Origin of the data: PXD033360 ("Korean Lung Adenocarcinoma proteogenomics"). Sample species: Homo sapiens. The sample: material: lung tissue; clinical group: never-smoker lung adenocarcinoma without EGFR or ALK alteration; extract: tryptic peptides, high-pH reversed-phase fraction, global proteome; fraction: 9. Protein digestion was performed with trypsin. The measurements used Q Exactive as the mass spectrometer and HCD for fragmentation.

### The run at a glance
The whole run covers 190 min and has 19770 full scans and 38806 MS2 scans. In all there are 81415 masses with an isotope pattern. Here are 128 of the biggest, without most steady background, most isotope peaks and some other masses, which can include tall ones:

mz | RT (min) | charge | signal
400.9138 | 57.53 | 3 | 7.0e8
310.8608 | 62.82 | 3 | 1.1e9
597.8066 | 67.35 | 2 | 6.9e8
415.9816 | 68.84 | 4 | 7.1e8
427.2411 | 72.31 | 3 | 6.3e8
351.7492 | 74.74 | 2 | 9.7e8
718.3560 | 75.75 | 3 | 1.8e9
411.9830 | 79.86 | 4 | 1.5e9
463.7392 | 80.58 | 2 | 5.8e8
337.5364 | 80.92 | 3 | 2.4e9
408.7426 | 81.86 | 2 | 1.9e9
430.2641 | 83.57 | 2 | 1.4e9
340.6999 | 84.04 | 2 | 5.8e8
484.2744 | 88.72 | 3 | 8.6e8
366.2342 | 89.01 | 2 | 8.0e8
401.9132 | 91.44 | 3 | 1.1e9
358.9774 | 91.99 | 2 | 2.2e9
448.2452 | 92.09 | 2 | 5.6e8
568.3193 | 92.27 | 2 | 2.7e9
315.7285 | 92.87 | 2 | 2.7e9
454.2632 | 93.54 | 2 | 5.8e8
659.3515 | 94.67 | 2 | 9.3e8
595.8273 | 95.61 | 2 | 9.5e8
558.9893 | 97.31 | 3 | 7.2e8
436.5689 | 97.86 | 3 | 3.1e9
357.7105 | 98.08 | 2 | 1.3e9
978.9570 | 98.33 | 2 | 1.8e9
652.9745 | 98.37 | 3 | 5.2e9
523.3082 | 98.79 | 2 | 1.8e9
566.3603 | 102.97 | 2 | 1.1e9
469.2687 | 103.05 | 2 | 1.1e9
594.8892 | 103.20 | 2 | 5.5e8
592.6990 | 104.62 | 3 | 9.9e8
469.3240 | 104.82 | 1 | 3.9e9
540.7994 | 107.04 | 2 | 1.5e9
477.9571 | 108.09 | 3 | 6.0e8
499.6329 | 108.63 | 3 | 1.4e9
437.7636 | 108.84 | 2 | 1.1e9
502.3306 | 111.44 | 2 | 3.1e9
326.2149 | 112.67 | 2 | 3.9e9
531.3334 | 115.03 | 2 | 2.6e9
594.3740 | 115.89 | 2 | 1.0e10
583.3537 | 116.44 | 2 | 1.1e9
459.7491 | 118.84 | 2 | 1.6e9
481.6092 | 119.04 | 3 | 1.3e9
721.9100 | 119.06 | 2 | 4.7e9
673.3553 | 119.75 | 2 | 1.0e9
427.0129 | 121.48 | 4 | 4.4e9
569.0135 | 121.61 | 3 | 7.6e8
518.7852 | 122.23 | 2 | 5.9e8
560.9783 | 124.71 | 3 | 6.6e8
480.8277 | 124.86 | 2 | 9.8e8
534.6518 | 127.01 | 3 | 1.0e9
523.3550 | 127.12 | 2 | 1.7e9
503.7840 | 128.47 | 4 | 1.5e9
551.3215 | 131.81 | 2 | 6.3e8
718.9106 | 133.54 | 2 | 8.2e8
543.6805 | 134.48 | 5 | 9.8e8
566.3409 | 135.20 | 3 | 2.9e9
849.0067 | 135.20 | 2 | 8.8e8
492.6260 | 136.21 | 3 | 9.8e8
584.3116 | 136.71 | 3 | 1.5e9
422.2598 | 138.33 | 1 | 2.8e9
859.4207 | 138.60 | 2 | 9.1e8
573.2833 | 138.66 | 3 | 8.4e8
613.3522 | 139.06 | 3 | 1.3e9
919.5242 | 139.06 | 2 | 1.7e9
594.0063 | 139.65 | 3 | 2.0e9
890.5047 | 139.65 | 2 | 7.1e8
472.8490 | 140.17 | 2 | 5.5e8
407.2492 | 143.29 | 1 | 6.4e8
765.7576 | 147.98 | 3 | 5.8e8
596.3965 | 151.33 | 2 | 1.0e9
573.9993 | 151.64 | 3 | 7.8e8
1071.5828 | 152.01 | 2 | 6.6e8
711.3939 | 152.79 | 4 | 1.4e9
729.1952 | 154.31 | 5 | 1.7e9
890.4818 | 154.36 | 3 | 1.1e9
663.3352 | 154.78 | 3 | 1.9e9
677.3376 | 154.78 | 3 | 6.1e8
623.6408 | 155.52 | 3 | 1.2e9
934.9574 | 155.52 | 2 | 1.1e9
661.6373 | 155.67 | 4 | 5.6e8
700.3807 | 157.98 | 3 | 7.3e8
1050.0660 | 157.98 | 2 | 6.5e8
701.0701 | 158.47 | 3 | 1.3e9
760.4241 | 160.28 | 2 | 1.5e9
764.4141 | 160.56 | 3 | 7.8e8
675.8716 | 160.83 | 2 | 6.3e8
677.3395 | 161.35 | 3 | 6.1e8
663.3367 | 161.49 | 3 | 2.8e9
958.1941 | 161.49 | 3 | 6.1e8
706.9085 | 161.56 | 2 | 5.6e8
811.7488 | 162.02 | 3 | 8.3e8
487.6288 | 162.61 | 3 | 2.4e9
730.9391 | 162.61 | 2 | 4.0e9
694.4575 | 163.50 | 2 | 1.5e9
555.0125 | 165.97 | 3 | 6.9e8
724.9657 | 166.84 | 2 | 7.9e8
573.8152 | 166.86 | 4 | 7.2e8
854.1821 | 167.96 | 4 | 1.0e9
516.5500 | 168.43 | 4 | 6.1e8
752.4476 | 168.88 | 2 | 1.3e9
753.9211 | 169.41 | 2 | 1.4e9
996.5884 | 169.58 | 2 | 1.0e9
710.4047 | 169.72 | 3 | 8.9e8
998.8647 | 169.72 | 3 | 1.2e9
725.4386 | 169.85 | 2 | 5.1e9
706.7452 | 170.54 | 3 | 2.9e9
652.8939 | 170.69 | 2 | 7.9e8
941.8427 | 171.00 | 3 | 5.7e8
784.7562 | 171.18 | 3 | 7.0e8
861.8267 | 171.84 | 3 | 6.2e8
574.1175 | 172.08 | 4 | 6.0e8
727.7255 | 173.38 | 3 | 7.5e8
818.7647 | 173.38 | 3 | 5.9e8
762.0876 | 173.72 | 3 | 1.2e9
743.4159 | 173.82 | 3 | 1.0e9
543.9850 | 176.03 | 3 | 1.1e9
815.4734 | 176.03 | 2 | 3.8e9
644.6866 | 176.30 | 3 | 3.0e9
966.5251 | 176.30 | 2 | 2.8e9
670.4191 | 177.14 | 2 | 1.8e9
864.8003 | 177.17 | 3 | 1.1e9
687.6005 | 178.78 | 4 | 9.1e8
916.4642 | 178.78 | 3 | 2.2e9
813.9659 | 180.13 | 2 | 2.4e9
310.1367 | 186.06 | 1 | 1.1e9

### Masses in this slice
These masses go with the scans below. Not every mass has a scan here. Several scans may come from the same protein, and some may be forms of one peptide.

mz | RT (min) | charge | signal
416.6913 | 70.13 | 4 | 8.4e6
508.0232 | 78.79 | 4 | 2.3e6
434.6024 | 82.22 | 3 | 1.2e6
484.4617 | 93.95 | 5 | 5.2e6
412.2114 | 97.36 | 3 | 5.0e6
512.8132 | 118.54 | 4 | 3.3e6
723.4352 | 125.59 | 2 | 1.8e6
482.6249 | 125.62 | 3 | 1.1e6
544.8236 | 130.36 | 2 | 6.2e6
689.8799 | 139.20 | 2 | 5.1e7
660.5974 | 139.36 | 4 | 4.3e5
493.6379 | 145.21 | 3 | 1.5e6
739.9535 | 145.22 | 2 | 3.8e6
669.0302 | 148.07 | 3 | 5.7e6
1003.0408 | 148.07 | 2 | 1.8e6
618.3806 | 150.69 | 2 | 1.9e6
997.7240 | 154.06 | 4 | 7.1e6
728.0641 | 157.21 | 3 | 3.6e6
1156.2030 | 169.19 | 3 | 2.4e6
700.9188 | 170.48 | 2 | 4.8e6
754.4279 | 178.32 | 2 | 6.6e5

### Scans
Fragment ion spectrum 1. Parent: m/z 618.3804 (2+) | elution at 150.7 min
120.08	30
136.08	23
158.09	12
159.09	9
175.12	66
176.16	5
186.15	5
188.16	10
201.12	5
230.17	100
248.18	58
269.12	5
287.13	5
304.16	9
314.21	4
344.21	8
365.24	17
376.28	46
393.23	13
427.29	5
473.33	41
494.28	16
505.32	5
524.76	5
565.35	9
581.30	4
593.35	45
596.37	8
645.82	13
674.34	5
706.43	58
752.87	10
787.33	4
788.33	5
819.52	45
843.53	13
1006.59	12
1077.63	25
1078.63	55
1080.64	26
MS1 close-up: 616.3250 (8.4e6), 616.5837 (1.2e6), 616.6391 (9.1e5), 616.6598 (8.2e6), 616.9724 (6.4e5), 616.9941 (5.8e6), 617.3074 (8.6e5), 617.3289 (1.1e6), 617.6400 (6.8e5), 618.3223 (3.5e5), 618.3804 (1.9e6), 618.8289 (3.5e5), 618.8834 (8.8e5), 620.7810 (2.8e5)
Matches:
1) (tmt)-YTVILIER [99%]
Peak assignments:
120.08	30	?
136.08	23	imm(Y)
158.09	12	y1-NH3
159.09	9	?
175.12	66	y1
176.16	5	?
186.15	5	?
188.16	10	?
201.12	5	?
230.17	100	whole tag
248.18	58	?
269.12	5	?
287.13	5	y2-NH3
304.16	9	y2
314.21	4	int TVI
344.21	8	?
365.24	17	a1
376.28	46	?
393.23	13	b1
427.29	5	int TVIL
473.33	41	?
494.28	16	b2
505.32	5	?
524.76	5	?
565.35	9	a3
581.30	4	?
593.35	45	b3
596.37	8	?
645.82	13	?
674.34	5	?
706.43	58	b4
752.87	10	?
787.33	4	?
788.33	5	?
819.52	45	b5
843.53	13	y7
1006.59	12	?
1077.63	25	?
1078.63	55	?
1080.64	26	?

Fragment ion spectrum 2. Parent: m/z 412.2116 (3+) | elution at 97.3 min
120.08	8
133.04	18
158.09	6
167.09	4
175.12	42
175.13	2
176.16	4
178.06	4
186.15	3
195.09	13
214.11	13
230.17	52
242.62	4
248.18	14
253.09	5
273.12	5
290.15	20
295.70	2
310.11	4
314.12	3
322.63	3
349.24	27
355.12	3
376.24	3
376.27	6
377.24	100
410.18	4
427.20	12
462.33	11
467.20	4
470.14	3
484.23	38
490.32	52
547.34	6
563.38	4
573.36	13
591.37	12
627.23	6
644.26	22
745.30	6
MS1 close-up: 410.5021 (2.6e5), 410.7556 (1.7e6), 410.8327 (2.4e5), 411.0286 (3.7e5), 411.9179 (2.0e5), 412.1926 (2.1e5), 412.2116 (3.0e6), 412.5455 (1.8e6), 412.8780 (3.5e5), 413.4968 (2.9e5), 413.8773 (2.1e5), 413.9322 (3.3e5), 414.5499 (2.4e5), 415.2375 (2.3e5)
Matches:
1) (tmt)-FLTC(cam)GHDR [99%]
Peak assignments:
120.08	8	imm(F)
133.04	18	imm(C(cam))
158.09	6	y1-NH3
167.09	4	int GH-CO
175.12	42	y1
175.13	2	?
176.16	4	?
178.06	4	?
186.15	3	?
195.09	13	int GH
214.11	13	y3 2+
230.17	52	whole tag
242.62	4	y4 2+
248.18	14	?
253.09	5	int HD
273.12	5	y2-NH3
290.15	20	y2
295.70	2	?
310.11	4	int GHD
314.12	3	y5-NH3 2+
322.63	3	y5 2+
349.24	27	a1
355.12	3	int C(cam)GH
376.24	3	?
376.27	6	?
377.24	100	b1
410.18	4	y3-NH3
427.20	12	y3
462.33	11	a2
467.20	4	y4-NH3
470.14	3	int C(cam)GHD
484.23	38	y4
490.32	52	b2
547.34	6	?
563.38	4	a3
573.36	13	b3-H2O
591.37	12	b3
627.23	6	y5-NH3
644.26	22	y5
745.30	6	y6

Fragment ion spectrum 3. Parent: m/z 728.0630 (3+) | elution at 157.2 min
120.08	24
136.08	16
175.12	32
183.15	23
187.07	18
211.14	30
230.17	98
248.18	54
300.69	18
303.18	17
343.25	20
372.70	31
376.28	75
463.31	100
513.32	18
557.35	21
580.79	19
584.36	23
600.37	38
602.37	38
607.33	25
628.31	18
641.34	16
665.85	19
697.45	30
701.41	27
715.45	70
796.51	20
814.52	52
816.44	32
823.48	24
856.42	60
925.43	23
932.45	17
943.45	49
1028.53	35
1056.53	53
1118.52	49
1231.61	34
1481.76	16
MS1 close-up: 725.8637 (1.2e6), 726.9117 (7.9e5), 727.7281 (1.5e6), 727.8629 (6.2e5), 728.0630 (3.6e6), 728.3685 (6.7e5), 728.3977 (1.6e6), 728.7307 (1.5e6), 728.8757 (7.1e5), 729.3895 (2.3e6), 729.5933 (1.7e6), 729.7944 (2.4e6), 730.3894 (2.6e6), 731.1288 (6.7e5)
Matches:
1) (tmt)-LASTLVHLGEYQAAVD(-h2o)GAR [85%]
Peak assignments:
120.08	24	?
136.08	16	imm(Y)
175.12	32	y1
183.15	23	?
187.07	18	?
211.14	30	?
230.17	98	whole tag
248.18	54	?
300.69	18	?
303.18	17	y3
343.25	20	b1
372.70	31	?
376.28	75	?
463.31	100	?
513.32	18	?
557.35	21	?
580.79	19	?
584.36	23	b4-H2O
600.37	38	?
602.37	38	b4
607.33	25	?
628.31	18	?
641.34	16	y7
665.85	19	?
697.45	30	b5-H2O
701.41	27	?
715.45	70	b5
796.51	20	b6-H2O
814.52	52	b6
816.44	32	?
823.48	24	?
856.42	60	?
925.43	23	?
932.45	17	y9
943.45	49	?
1028.53	35	?
1056.53	53	?
1118.52	49	y11
1231.61	34	y12
1481.76	16	?

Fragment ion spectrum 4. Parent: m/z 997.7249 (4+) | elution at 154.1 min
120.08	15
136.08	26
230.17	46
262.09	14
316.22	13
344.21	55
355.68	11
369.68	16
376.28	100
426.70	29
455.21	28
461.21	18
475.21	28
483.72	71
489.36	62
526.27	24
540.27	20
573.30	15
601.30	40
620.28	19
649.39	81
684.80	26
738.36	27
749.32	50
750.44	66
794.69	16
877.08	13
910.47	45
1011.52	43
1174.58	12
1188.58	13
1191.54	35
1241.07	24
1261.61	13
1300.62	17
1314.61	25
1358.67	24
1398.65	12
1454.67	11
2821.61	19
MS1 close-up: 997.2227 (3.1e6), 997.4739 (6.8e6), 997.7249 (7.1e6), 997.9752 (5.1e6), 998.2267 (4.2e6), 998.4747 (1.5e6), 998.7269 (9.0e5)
Matches:
1) (tmt)-NPC(cam)HNGGLC(cam)EEISQEVRGDVFPSYTC(cam)TC(cam)LK(tmt) isolated at M+2 [99%]
Peak assignments:
120.08	15	imm(F)
136.08	26	imm(Y)
230.17	46	whole tag
262.09	14	int TC(cam)
316.22	13	a1
344.21	55	b1
355.68	11	?
369.68	16	b4 2+
376.28	100	y1
426.70	29	b5 2+
455.21	28	b6 2+
461.21	18	?
475.21	28	b7-NH3 2+
483.72	71	b7 2+
489.36	62	y2
526.27	24	?
540.27	20	b8 2+
573.30	15	a3
601.30	40	b3
620.28	19	b9 2+
649.39	81	y3
684.80	26	b10 2+
738.36	27	b4
749.32	50	b11 2+
750.44	66	y4
794.69	16	b19 3+
877.08	13	?
910.47	45	y5
1011.52	43	y6
1174.58	12	y7
1188.58	13	y18 2+
1191.54	35	b19 2+
1241.07	24	b20 2+
1261.61	13	y8
1300.62	17	?
1314.61	25	b21 2+
1358.67	24	y9
1398.65	12	?
1454.67	11	?
2821.61	19	?

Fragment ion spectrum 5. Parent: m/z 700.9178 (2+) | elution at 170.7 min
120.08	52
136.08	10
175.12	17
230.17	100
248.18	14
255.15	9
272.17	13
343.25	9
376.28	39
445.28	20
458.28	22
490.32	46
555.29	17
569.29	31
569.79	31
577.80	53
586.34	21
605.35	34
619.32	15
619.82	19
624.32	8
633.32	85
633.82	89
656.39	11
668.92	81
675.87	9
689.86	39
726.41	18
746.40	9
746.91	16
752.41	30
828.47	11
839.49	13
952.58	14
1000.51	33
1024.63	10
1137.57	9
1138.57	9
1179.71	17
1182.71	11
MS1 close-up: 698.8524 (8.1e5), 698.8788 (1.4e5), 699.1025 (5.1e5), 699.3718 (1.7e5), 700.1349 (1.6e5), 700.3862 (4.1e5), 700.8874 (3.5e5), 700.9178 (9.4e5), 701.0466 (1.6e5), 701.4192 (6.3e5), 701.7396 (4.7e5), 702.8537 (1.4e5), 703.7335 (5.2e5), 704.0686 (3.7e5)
Matches:
1) (tmt)-M(ox)WVQLLIPR [70%]
2) (tmt)-TGEVMRILPR [20%]
More than one sequence is compatible with the scan.
Peak assignments for the leading candidate:
120.08	52	?
136.08	10	?
175.12	17	y1
230.17	100	whole tag
248.18	14	?
255.15	9	y2-NH3
272.17	13	y2
343.25	9	?
376.28	39	?
445.28	20	?
458.28	22	?
490.32	46	?
555.29	17	?
569.29	31	?
569.79	31	?
577.80	53	?
586.34	21	?
605.35	34	?
619.32	15	?
619.82	19	?
624.32	8	?
633.32	85	?
633.82	89	?
656.39	11	?
668.92	81	precursor-CH4SO 2+
675.87	9	?
689.86	39	?
726.41	18	b4-CH4SO
746.40	9	?
746.91	16	?
752.41	30	?
828.47	11	?
839.49	13	b5-CH4SO
952.58	14	b6-CH4SO
1000.51	33	?
1024.63	10	y8
1137.57	9	?
1138.57	9	?
1179.71	17	?
1182.71	11	?

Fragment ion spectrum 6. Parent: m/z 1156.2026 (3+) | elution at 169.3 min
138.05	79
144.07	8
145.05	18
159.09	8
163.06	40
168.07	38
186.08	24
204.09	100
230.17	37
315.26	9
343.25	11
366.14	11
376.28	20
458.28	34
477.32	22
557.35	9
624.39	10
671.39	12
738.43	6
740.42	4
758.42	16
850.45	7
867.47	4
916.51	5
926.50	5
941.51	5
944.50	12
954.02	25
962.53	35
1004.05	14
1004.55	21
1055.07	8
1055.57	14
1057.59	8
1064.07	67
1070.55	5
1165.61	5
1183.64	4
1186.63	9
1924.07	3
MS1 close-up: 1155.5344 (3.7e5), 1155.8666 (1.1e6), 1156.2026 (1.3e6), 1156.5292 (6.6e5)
Matches:
1) (tmt)-IDVNSWIEN(HexNAc2Hex7)FTK(tmt) isolated at M+2 [90%]
Peak assignments:
138.05	79	oxonium HexNAc fragment
144.07	8	oxonium HexNAc fragment
145.05	18	?
159.09	8	imm(W)
163.06	40	?
168.07	38	oxonium HexNAc-2H2O
186.08	24	oxonium HexNAc-H2O
204.09	100	oxonium HexNAc
230.17	37	whole tag
315.26	9	a1
343.25	11	b1
366.14	11	oxonium HexHexNAc
376.28	20	y1
458.28	34	b2
477.32	22	y2
557.35	9	b3
624.39	10	y3
671.39	12	b4
738.43	6	y4
740.42	4	b5-H2O
758.42	16	b5
850.45	7	y5-NH3
867.47	4	y5
916.51	5	a6
926.50	5	b6-H2O
941.51	5	?
944.50	12	b6
954.02	25	?
962.53	35	Y0 2+
1004.05	14	?
1004.55	21	?
1055.07	8	?
1055.57	14	?
1057.59	8	b7
1064.07	67	Y1 2+
1070.55	5	?
1165.61	5	Y2 2+
1183.64	4	?
1186.63	9	b8
1924.07	3	Y0

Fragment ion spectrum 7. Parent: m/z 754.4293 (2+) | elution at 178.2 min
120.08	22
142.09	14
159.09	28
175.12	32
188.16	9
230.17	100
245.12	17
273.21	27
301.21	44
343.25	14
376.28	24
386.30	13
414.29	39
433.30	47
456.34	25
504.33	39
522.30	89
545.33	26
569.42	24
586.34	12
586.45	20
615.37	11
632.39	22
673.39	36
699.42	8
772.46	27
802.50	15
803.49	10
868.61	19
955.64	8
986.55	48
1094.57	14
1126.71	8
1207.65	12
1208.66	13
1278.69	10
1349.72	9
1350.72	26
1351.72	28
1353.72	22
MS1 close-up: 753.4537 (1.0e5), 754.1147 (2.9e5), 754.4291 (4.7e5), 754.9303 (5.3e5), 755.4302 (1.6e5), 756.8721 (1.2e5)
Matches:
1) (tmt)-ALMQVVDFLSR [99%]
Peak assignments:
120.08	22	imm(F)
142.09	14	?
159.09	28	?
175.12	32	y1
188.16	9	?
230.17	100	whole tag
245.12	17	y2-NH3
273.21	27	a1
301.21	44	b1
343.25	14	?
376.28	24	?
386.30	13	a2
414.29	39	b2
433.30	47	?
456.34	25	?
504.33	39	?
522.30	89	y4
545.33	26	b3
569.42	24	?
586.34	12	?
586.45	20	?
615.37	11	?
632.39	22	?
673.39	36	b4
699.42	8	?
772.46	27	b5
802.50	15	?
803.49	10	?
868.61	19	?
955.64	8	?
986.55	48	b7
1094.57	14	y9
1126.71	8	?
1207.65	12	y10
1208.66	13	y10 M+1
1278.69	10	?
1349.72	9	?
1350.72	26	?
1351.72	28	?
1353.72	22	?

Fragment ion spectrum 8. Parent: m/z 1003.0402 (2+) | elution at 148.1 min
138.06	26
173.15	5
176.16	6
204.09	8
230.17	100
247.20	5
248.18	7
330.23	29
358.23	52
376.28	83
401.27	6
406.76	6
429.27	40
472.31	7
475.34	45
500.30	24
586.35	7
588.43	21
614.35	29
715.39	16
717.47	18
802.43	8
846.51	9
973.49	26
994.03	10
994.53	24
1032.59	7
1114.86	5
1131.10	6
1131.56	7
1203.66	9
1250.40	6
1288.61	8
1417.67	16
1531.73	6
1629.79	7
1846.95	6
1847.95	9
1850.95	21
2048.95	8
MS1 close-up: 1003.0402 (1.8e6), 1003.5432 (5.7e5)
Matches:
1) (tmt)-QAANTSGNWEELVK(tmt) [99%]
Peak assignments:
138.06	26	?
173.15	5	?
176.16	6	?
204.09	8	?
230.17	100	whole tag
247.20	5	?
248.18	7	?
330.23	29	a1
358.23	52	b1
376.28	83	y1
401.27	6	a2
406.76	6	?
429.27	40	b2
472.31	7	a3
475.34	45	y2
500.30	24	b3
586.35	7	a4
588.43	21	y3
614.35	29	b4
715.39	16	b5
717.47	18	y4
802.43	8	b6
846.51	9	y5
973.49	26	b8
994.03	10	precursor-H2O 2+
994.53	24	precursor-NH3 2+
1032.59	7	y6
1114.86	5	?
1131.10	6	?
1131.56	7	?
1203.66	9	y8
1250.40	6	?
1288.61	8	b10
1417.67	16	?
1531.73	6	?
1629.79	7	?
1846.95	6	?
1847.95	9	?
1850.95	21	?
2048.95	8	?

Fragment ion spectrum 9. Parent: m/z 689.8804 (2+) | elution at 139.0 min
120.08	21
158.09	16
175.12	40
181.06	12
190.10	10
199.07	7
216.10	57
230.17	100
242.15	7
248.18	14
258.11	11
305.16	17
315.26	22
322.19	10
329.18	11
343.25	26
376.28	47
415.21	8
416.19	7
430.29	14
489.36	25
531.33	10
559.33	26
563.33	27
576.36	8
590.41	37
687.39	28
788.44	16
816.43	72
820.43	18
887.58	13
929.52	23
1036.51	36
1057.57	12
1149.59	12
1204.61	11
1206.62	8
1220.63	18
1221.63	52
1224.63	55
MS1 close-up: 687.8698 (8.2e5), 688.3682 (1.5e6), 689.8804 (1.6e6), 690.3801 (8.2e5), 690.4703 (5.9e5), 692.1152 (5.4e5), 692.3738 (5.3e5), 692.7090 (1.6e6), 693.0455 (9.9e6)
Matches:
1) (tmt)-LSEQELQFR [99%]
Peak assignments:
120.08	21	imm(F)
158.09	16	y1-NH3
175.12	40	y1
181.06	12	?
190.10	10	?
199.07	7	?
216.10	57	?
230.17	100	whole tag
242.15	7	int LQ
248.18	14	?
258.11	11	int EQ
305.16	17	y2-NH3
315.26	22	a1
322.19	10	y2
329.18	11	?
343.25	26	b1
376.28	47	?
415.21	8	?
416.19	7	?
430.29	14	b2
489.36	25	?
531.33	10	a3
559.33	26	b3
563.33	27	y4
576.36	8	?
590.41	37	?
687.39	28	b4
788.44	16	a5
816.43	72	b5
820.43	18	y6
887.58	13	?
929.52	23	b6
1036.51	36	y8
1057.57	12	b7
1149.59	12	?
1204.61	11	?
1206.62	8	?
1220.63	18	?
1221.63	52	?
1224.63	55	?

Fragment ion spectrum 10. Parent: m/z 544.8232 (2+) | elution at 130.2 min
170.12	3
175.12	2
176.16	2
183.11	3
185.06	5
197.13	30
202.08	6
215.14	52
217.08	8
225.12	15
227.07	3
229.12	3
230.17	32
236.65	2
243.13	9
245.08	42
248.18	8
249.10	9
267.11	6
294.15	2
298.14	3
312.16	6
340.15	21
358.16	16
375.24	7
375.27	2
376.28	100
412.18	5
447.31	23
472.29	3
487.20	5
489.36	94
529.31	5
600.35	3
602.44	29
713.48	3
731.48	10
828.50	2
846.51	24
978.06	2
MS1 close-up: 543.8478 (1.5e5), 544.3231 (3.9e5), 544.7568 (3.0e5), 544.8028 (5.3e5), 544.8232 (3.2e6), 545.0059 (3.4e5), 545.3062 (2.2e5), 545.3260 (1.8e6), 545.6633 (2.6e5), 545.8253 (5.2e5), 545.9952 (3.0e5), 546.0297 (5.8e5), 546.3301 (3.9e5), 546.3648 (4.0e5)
Matches:
1) EIDELIK(tmt) [85%]
2) ELDELLK(tmt) [10%]
I/L variants: identical fragment masses.
Peak assignments for the leading candidate:
170.12	3	?
175.12	2	?
176.16	2	?
183.11	3	?
185.06	5	?
197.13	30	?
202.08	6	?
215.14	52	a2
217.08	8	int DE-CO
225.12	15	b2-H2O
227.07	3	int DE-H2O
229.12	3	int ID
230.17	32	whole tag
236.65	2	?
243.13	9	b2
245.08	42	int DE
248.18	8	?
249.10	9	?
267.11	6	?
294.15	2	?
298.14	3	?
312.16	6	?
340.15	21	b3-H2O
358.16	16	b3
375.24	7	?
375.27	2	?
376.28	100	y1
412.18	5	?
447.31	23	?
472.29	3	?
487.20	5	b4
489.36	94	y2
529.31	5	?
600.35	3	?
602.44	29	y3
713.48	3	y4-H2O
731.48	10	y4
828.50	2	y5-H2O
846.51	24	y5
978.06	2	?

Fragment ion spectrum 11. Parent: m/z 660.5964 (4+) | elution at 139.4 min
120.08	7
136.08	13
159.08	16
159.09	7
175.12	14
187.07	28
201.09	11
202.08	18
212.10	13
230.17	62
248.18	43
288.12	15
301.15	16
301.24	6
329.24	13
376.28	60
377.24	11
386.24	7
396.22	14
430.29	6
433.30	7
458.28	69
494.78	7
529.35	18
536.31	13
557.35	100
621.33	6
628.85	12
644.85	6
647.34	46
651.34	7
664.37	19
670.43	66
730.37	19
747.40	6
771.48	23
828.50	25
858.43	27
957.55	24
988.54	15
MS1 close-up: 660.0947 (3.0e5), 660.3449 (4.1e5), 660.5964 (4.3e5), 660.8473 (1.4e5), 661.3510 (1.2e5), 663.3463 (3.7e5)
Matches:
1) (tmt)-VEVITGEEAESNVLQM(ox)QC(cam)K(tmt) isolated at M+1 [85%]
Peak assignments:
120.08	7	?
136.08	13	?
159.08	16	int TG
159.09	7	?
175.12	14	?
187.07	28	int GE
201.09	11	int EA
202.08	18	int SN
212.10	13	?
230.17	62	whole tag
248.18	43	?
288.12	15	int TGE
301.15	16	int SNV
301.24	6	a1
329.24	13	b1
376.28	60	y1
377.24	11	?
386.24	7	?
396.22	14	?
430.29	6	a2
433.30	7	?
458.28	69	b2
494.78	7	?
529.35	18	a3
536.31	13	y2
557.35	100	b3
621.33	6	?
628.85	12	?
644.85	6	?
647.34	46	y3-NH3
651.34	7	?
664.37	19	y3
670.43	66	b4
730.37	19	?
747.40	6	y4-CH4SO
771.48	23	b5
828.50	25	b6
858.43	27	?
957.55	24	b7
988.54	15	y6-CH4SO

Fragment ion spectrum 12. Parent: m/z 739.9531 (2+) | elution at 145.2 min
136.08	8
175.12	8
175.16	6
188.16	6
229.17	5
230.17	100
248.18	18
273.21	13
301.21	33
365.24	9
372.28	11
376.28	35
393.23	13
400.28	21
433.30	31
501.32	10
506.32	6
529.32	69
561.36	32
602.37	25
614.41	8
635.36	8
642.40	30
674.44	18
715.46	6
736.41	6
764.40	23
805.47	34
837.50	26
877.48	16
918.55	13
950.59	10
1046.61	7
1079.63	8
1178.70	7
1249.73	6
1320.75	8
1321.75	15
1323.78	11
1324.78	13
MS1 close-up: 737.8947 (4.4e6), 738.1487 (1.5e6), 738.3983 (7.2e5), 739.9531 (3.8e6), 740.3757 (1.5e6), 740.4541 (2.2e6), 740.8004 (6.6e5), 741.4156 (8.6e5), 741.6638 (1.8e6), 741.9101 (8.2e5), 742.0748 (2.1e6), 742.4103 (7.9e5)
Matches:
1) (tmt)-AVEIYIQGK(tmt) [99%]
Peak assignments:
136.08	8	imm(Y)
175.12	8	?
175.16	6	?
188.16	6	?
229.17	5	?
230.17	100	whole tag
248.18	18	?
273.21	13	a1
301.21	33	b1
365.24	9	?
372.28	11	a2
376.28	35	y1
393.23	13	?
400.28	21	b2
433.30	31	y2
501.32	10	a3
506.32	6	?
529.32	69	b3
561.36	32	y3
602.37	25	?
614.41	8	a4
635.36	8	?
642.40	30	b4
674.44	18	y4
715.46	6	?
736.41	6	?
764.40	23	?
805.47	34	b5
837.50	26	y5
877.48	16	?
918.55	13	b6
950.59	10	y6
1046.61	7	b7
1079.63	8	y7
1178.70	7	y8
1249.73	6	?
1320.75	8	?
1321.75	15	?
1323.78	11	?
1324.78	13	?
Likely interfering peptide: (tmt)-YLEELPEK(tmt), charge 2, m/z 739.93; its peaks: b2 506.32, y3 602.37, b3 635.36, y4 715.46, b4 764.40, b5 877.48

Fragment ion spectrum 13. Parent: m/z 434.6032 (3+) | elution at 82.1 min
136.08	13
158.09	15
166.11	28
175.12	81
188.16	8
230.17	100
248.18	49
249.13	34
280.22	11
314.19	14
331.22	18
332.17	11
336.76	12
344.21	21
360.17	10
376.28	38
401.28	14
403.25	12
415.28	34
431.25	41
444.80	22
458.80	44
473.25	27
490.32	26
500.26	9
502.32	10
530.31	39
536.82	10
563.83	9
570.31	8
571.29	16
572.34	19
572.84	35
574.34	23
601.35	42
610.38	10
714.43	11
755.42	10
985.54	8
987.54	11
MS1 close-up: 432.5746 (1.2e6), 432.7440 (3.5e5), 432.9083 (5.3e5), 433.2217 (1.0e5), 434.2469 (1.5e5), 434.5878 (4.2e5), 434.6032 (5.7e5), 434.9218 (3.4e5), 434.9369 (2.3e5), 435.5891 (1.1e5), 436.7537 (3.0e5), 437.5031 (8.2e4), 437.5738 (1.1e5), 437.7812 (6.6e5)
Matches:
1) (tmt)-K(tmt)LESPNR [85%]
Peak assignments:
136.08	13	?
158.09	15	y1-NH3
166.11	28	?
175.12	81	y1
188.16	8	?
230.17	100	whole tag
248.18	49	?
249.13	34	?
280.22	11	?
314.19	14	?
331.22	18	?
332.17	11	?
336.76	12	?
344.21	21	?
360.17	10	?
376.28	38	?
401.28	14	?
403.25	12	?
415.28	34	b3 2+
431.25	41	?
444.80	22	?
458.80	44	b4 2+
473.25	27	y4
490.32	26	?
500.26	9	?
502.32	10	?
530.31	39	?
536.82	10	?
563.83	9	?
570.31	8	?
571.29	16	?
572.34	19	?
572.84	35	?
574.34	23	?
601.35	42	?
610.38	10	?
714.43	11	?
755.42	10	?
985.54	8	?
987.54	11	?

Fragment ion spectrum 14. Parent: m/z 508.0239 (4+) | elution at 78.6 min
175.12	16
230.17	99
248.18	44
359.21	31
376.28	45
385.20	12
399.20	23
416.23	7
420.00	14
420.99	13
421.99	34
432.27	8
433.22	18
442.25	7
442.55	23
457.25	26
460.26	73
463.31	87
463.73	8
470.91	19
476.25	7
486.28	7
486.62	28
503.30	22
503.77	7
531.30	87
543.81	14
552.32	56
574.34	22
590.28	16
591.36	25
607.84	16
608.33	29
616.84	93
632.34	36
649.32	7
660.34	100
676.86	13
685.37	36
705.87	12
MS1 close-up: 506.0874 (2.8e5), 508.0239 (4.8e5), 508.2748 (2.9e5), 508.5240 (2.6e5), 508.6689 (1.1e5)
Matches:
1) (tmt)-ETAEHENRELQSK(tmt) [99%]
Peak assignments:
175.12	16	?
230.17	99	whole tag
248.18	44	?
359.21	31	b1
376.28	45	y1
385.20	12	?
399.20	23	b5 2+
416.23	7	?
420.00	14	?
420.99	13	?
421.99	34	?
432.27	8	a2
433.22	18	?
442.25	7	b2-H2O
442.55	23	b9 3+
457.25	26	y9 3+
460.26	73	b2
463.31	87	y2
463.73	8	b6 2+
470.91	19	?
476.25	7	?
486.28	7	?
486.62	28	?
503.30	22	a3
503.77	7	precursor-NH3 4+
531.30	87	b3
543.81	14	y7-NH3 2+
552.32	56	y7 2+
574.34	22	y3-NH3
590.28	16	b8-NH3 2+
591.36	25	y3
607.84	16	y8-H2O 2+
608.33	29	y8-NH3 2+
616.84	93	y8 2+
632.34	36	a4
649.32	7	?
660.34	100	b4
676.86	13	y9-NH3 2+
685.37	36	y9 2+
705.87	12	?

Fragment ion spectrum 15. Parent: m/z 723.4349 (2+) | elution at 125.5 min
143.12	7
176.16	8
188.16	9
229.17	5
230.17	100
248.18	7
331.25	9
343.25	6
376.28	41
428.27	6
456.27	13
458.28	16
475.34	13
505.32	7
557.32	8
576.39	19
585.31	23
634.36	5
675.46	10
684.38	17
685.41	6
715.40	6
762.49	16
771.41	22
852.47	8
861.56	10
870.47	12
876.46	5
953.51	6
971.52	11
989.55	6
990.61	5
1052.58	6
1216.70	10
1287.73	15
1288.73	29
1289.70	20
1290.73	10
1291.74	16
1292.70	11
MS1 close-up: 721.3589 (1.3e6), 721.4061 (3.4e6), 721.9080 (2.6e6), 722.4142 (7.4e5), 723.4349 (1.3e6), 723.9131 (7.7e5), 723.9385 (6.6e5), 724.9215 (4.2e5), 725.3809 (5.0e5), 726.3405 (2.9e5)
Matches:
1) (tmt)-PEEVSVTVK(tmt) [99%]
Peak assignments:
143.12	7	?
176.16	8	?
188.16	9	?
229.17	5	?
230.17	100	whole tag
248.18	7	?
331.25	9	?
343.25	6	?
376.28	41	y1
428.27	6	a2
456.27	13	b2
458.28	16	?
475.34	13	y2
505.32	7	?
557.32	8	a3
576.39	19	y3
585.31	23	b3
634.36	5	?
675.46	10	y4
684.38	17	b4
685.41	6	?
715.40	6	?
762.49	16	y5
771.41	22	b5
852.47	8	b6-H2O
861.56	10	y6
870.47	12	b6
876.46	5	?
953.51	6	b7-H2O
971.52	11	b7
989.55	6	?
990.61	5	y7
1052.58	6	b8-H2O
1216.70	10	?
1287.73	15	?
1288.73	29	?
1289.70	20	?
1290.73	10	?
1291.74	16	?
1292.70	11	?

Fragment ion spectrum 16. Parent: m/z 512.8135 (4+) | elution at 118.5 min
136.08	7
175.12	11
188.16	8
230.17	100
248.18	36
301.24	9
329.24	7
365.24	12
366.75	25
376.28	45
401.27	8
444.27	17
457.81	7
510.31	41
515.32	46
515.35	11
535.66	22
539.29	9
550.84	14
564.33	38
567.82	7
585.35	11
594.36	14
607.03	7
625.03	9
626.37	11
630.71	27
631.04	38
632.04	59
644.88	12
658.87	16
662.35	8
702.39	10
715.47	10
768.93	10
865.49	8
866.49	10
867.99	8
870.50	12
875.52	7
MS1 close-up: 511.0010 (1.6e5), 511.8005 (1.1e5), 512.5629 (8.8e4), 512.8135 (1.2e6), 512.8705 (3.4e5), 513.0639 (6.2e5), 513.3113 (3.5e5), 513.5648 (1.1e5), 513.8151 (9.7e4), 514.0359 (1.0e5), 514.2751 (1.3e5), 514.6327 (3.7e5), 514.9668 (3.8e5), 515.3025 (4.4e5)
Matches:
1) (tmt)-VDK(tmt)LDASESLRK(tmt) [99%]
Peak assignments:
136.08	7	?
175.12	11	?
188.16	8	?
230.17	100	whole tag
248.18	36	?
301.24	9	a1
329.24	7	b1
365.24	12	?
366.75	25	y4 2+
376.28	45	y1
401.27	8	b3 2+
444.27	17	b2
457.81	7	b4 2+
510.31	41	y7 2+
515.32	46	b5 2+
515.35	11	y2-NH3
535.66	22	y10 3+
539.29	9	?
550.84	14	b6 2+
564.33	38	?
567.82	7	y8 2+
585.35	11	b7-H2O 2+
594.36	14	b7 2+
607.03	7	?
625.03	9	?
626.37	11	?
630.71	27	?
631.04	38	?
632.04	59	?
644.88	12	?
658.87	16	b8 2+
662.35	8	?
702.39	10	b9 2+
715.47	10	y4-NH3
768.93	10	?
865.49	8	?
866.49	10	?
867.99	8	?
870.50	12	?
875.52	7	?

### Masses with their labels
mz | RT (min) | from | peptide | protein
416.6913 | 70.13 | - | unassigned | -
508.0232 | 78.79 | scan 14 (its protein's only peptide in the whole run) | (tmt)-ETAEHENRELQSK(tmt) | SLC43A3 (rests on one peptide)
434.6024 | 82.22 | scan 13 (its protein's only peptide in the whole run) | (tmt)-K(tmt)LESPNR | DDHD2 (rests on one peptide)
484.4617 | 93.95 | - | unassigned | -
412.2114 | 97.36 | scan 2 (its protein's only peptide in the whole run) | (tmt)-FLTC(cam)GHDR | EML3 (rests on one peptide)
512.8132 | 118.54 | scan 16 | (tmt)-VDK(tmt)LDASESLRK(tmt) | CLTC
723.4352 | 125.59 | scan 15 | (tmt)-PEEVSVTVK(tmt) | CLTC
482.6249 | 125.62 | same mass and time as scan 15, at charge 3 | (tmt)-PEEVSVTVK(tmt) | CLTC
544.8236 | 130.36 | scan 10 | EIDELIK(tmt) | SBDS (or a close relative)
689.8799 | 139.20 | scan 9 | (tmt)-LSEQELQFR | IMMT
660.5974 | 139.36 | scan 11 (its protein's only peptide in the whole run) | (tmt)-VEVITGEEAESNVLQM(ox)QC(cam)K(tmt) isolated at M+1 | RANBP3 (rests on one peptide)
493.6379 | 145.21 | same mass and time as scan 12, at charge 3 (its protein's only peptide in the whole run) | (tmt)-AVEIYIQGK(tmt) | CACNA2D1 (rests on one peptide)
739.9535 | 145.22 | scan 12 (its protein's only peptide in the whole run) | (tmt)-AVEIYIQGK(tmt) | CACNA2D1 (rests on one peptide)
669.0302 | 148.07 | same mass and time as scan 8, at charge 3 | (tmt)-QAANTSGNWEELVK(tmt) | CLTC
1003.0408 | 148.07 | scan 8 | (tmt)-QAANTSGNWEELVK(tmt) | CLTC
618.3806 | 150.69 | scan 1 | (tmt)-YTVILIER | SBDS
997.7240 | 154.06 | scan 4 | (tmt)-NPC(cam)HNGGLC(cam)EEISQEVRGDVFPSYTC(cam)TC(cam)LK(tmt) isolated at M+2 | MFGE8
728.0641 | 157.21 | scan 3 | (tmt)-LASTLVHLGEYQAAVD(-h2o)GAR | CLTC
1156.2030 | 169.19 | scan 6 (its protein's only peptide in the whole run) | (tmt)-IDVNSWIEN(HexNAc2Hex7)FTK(tmt) isolated at M+2 | CACNA2D1 (rests on one peptide)
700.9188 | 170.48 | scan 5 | (tmt)-M(ox)WVQLLIPR (uncertain) | PSME3, if the peptide is right
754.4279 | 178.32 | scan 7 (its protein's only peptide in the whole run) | (tmt)-ALMQVVDFLSR | NIF3L1 (rests on one peptide)

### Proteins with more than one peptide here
- Scans 1 and 10: 2 peptides of Ribosome maturation protein SBDS (SBDS, Q9Y3A5). These scans cover residues 128-135 and 219-225 of its 250 residues. 1 of the peptides could also come from a close relative.
- Scans 3, 8, 15 and 16: 4 peptides of Clathrin heavy chain 1 (CLTC, Q00610). These scans cover residues 985-993, 1142-1155, 1227-1245 and 1610-1621 of its 1675 residues.
- Scans 6 and 12: 2 peptides of Voltage-dependent calcium channel subunit alpha-2/delta-1 (CACNA2D1, P54289). These scans cover residues 797-805 and 816-827 of its 1103 residues.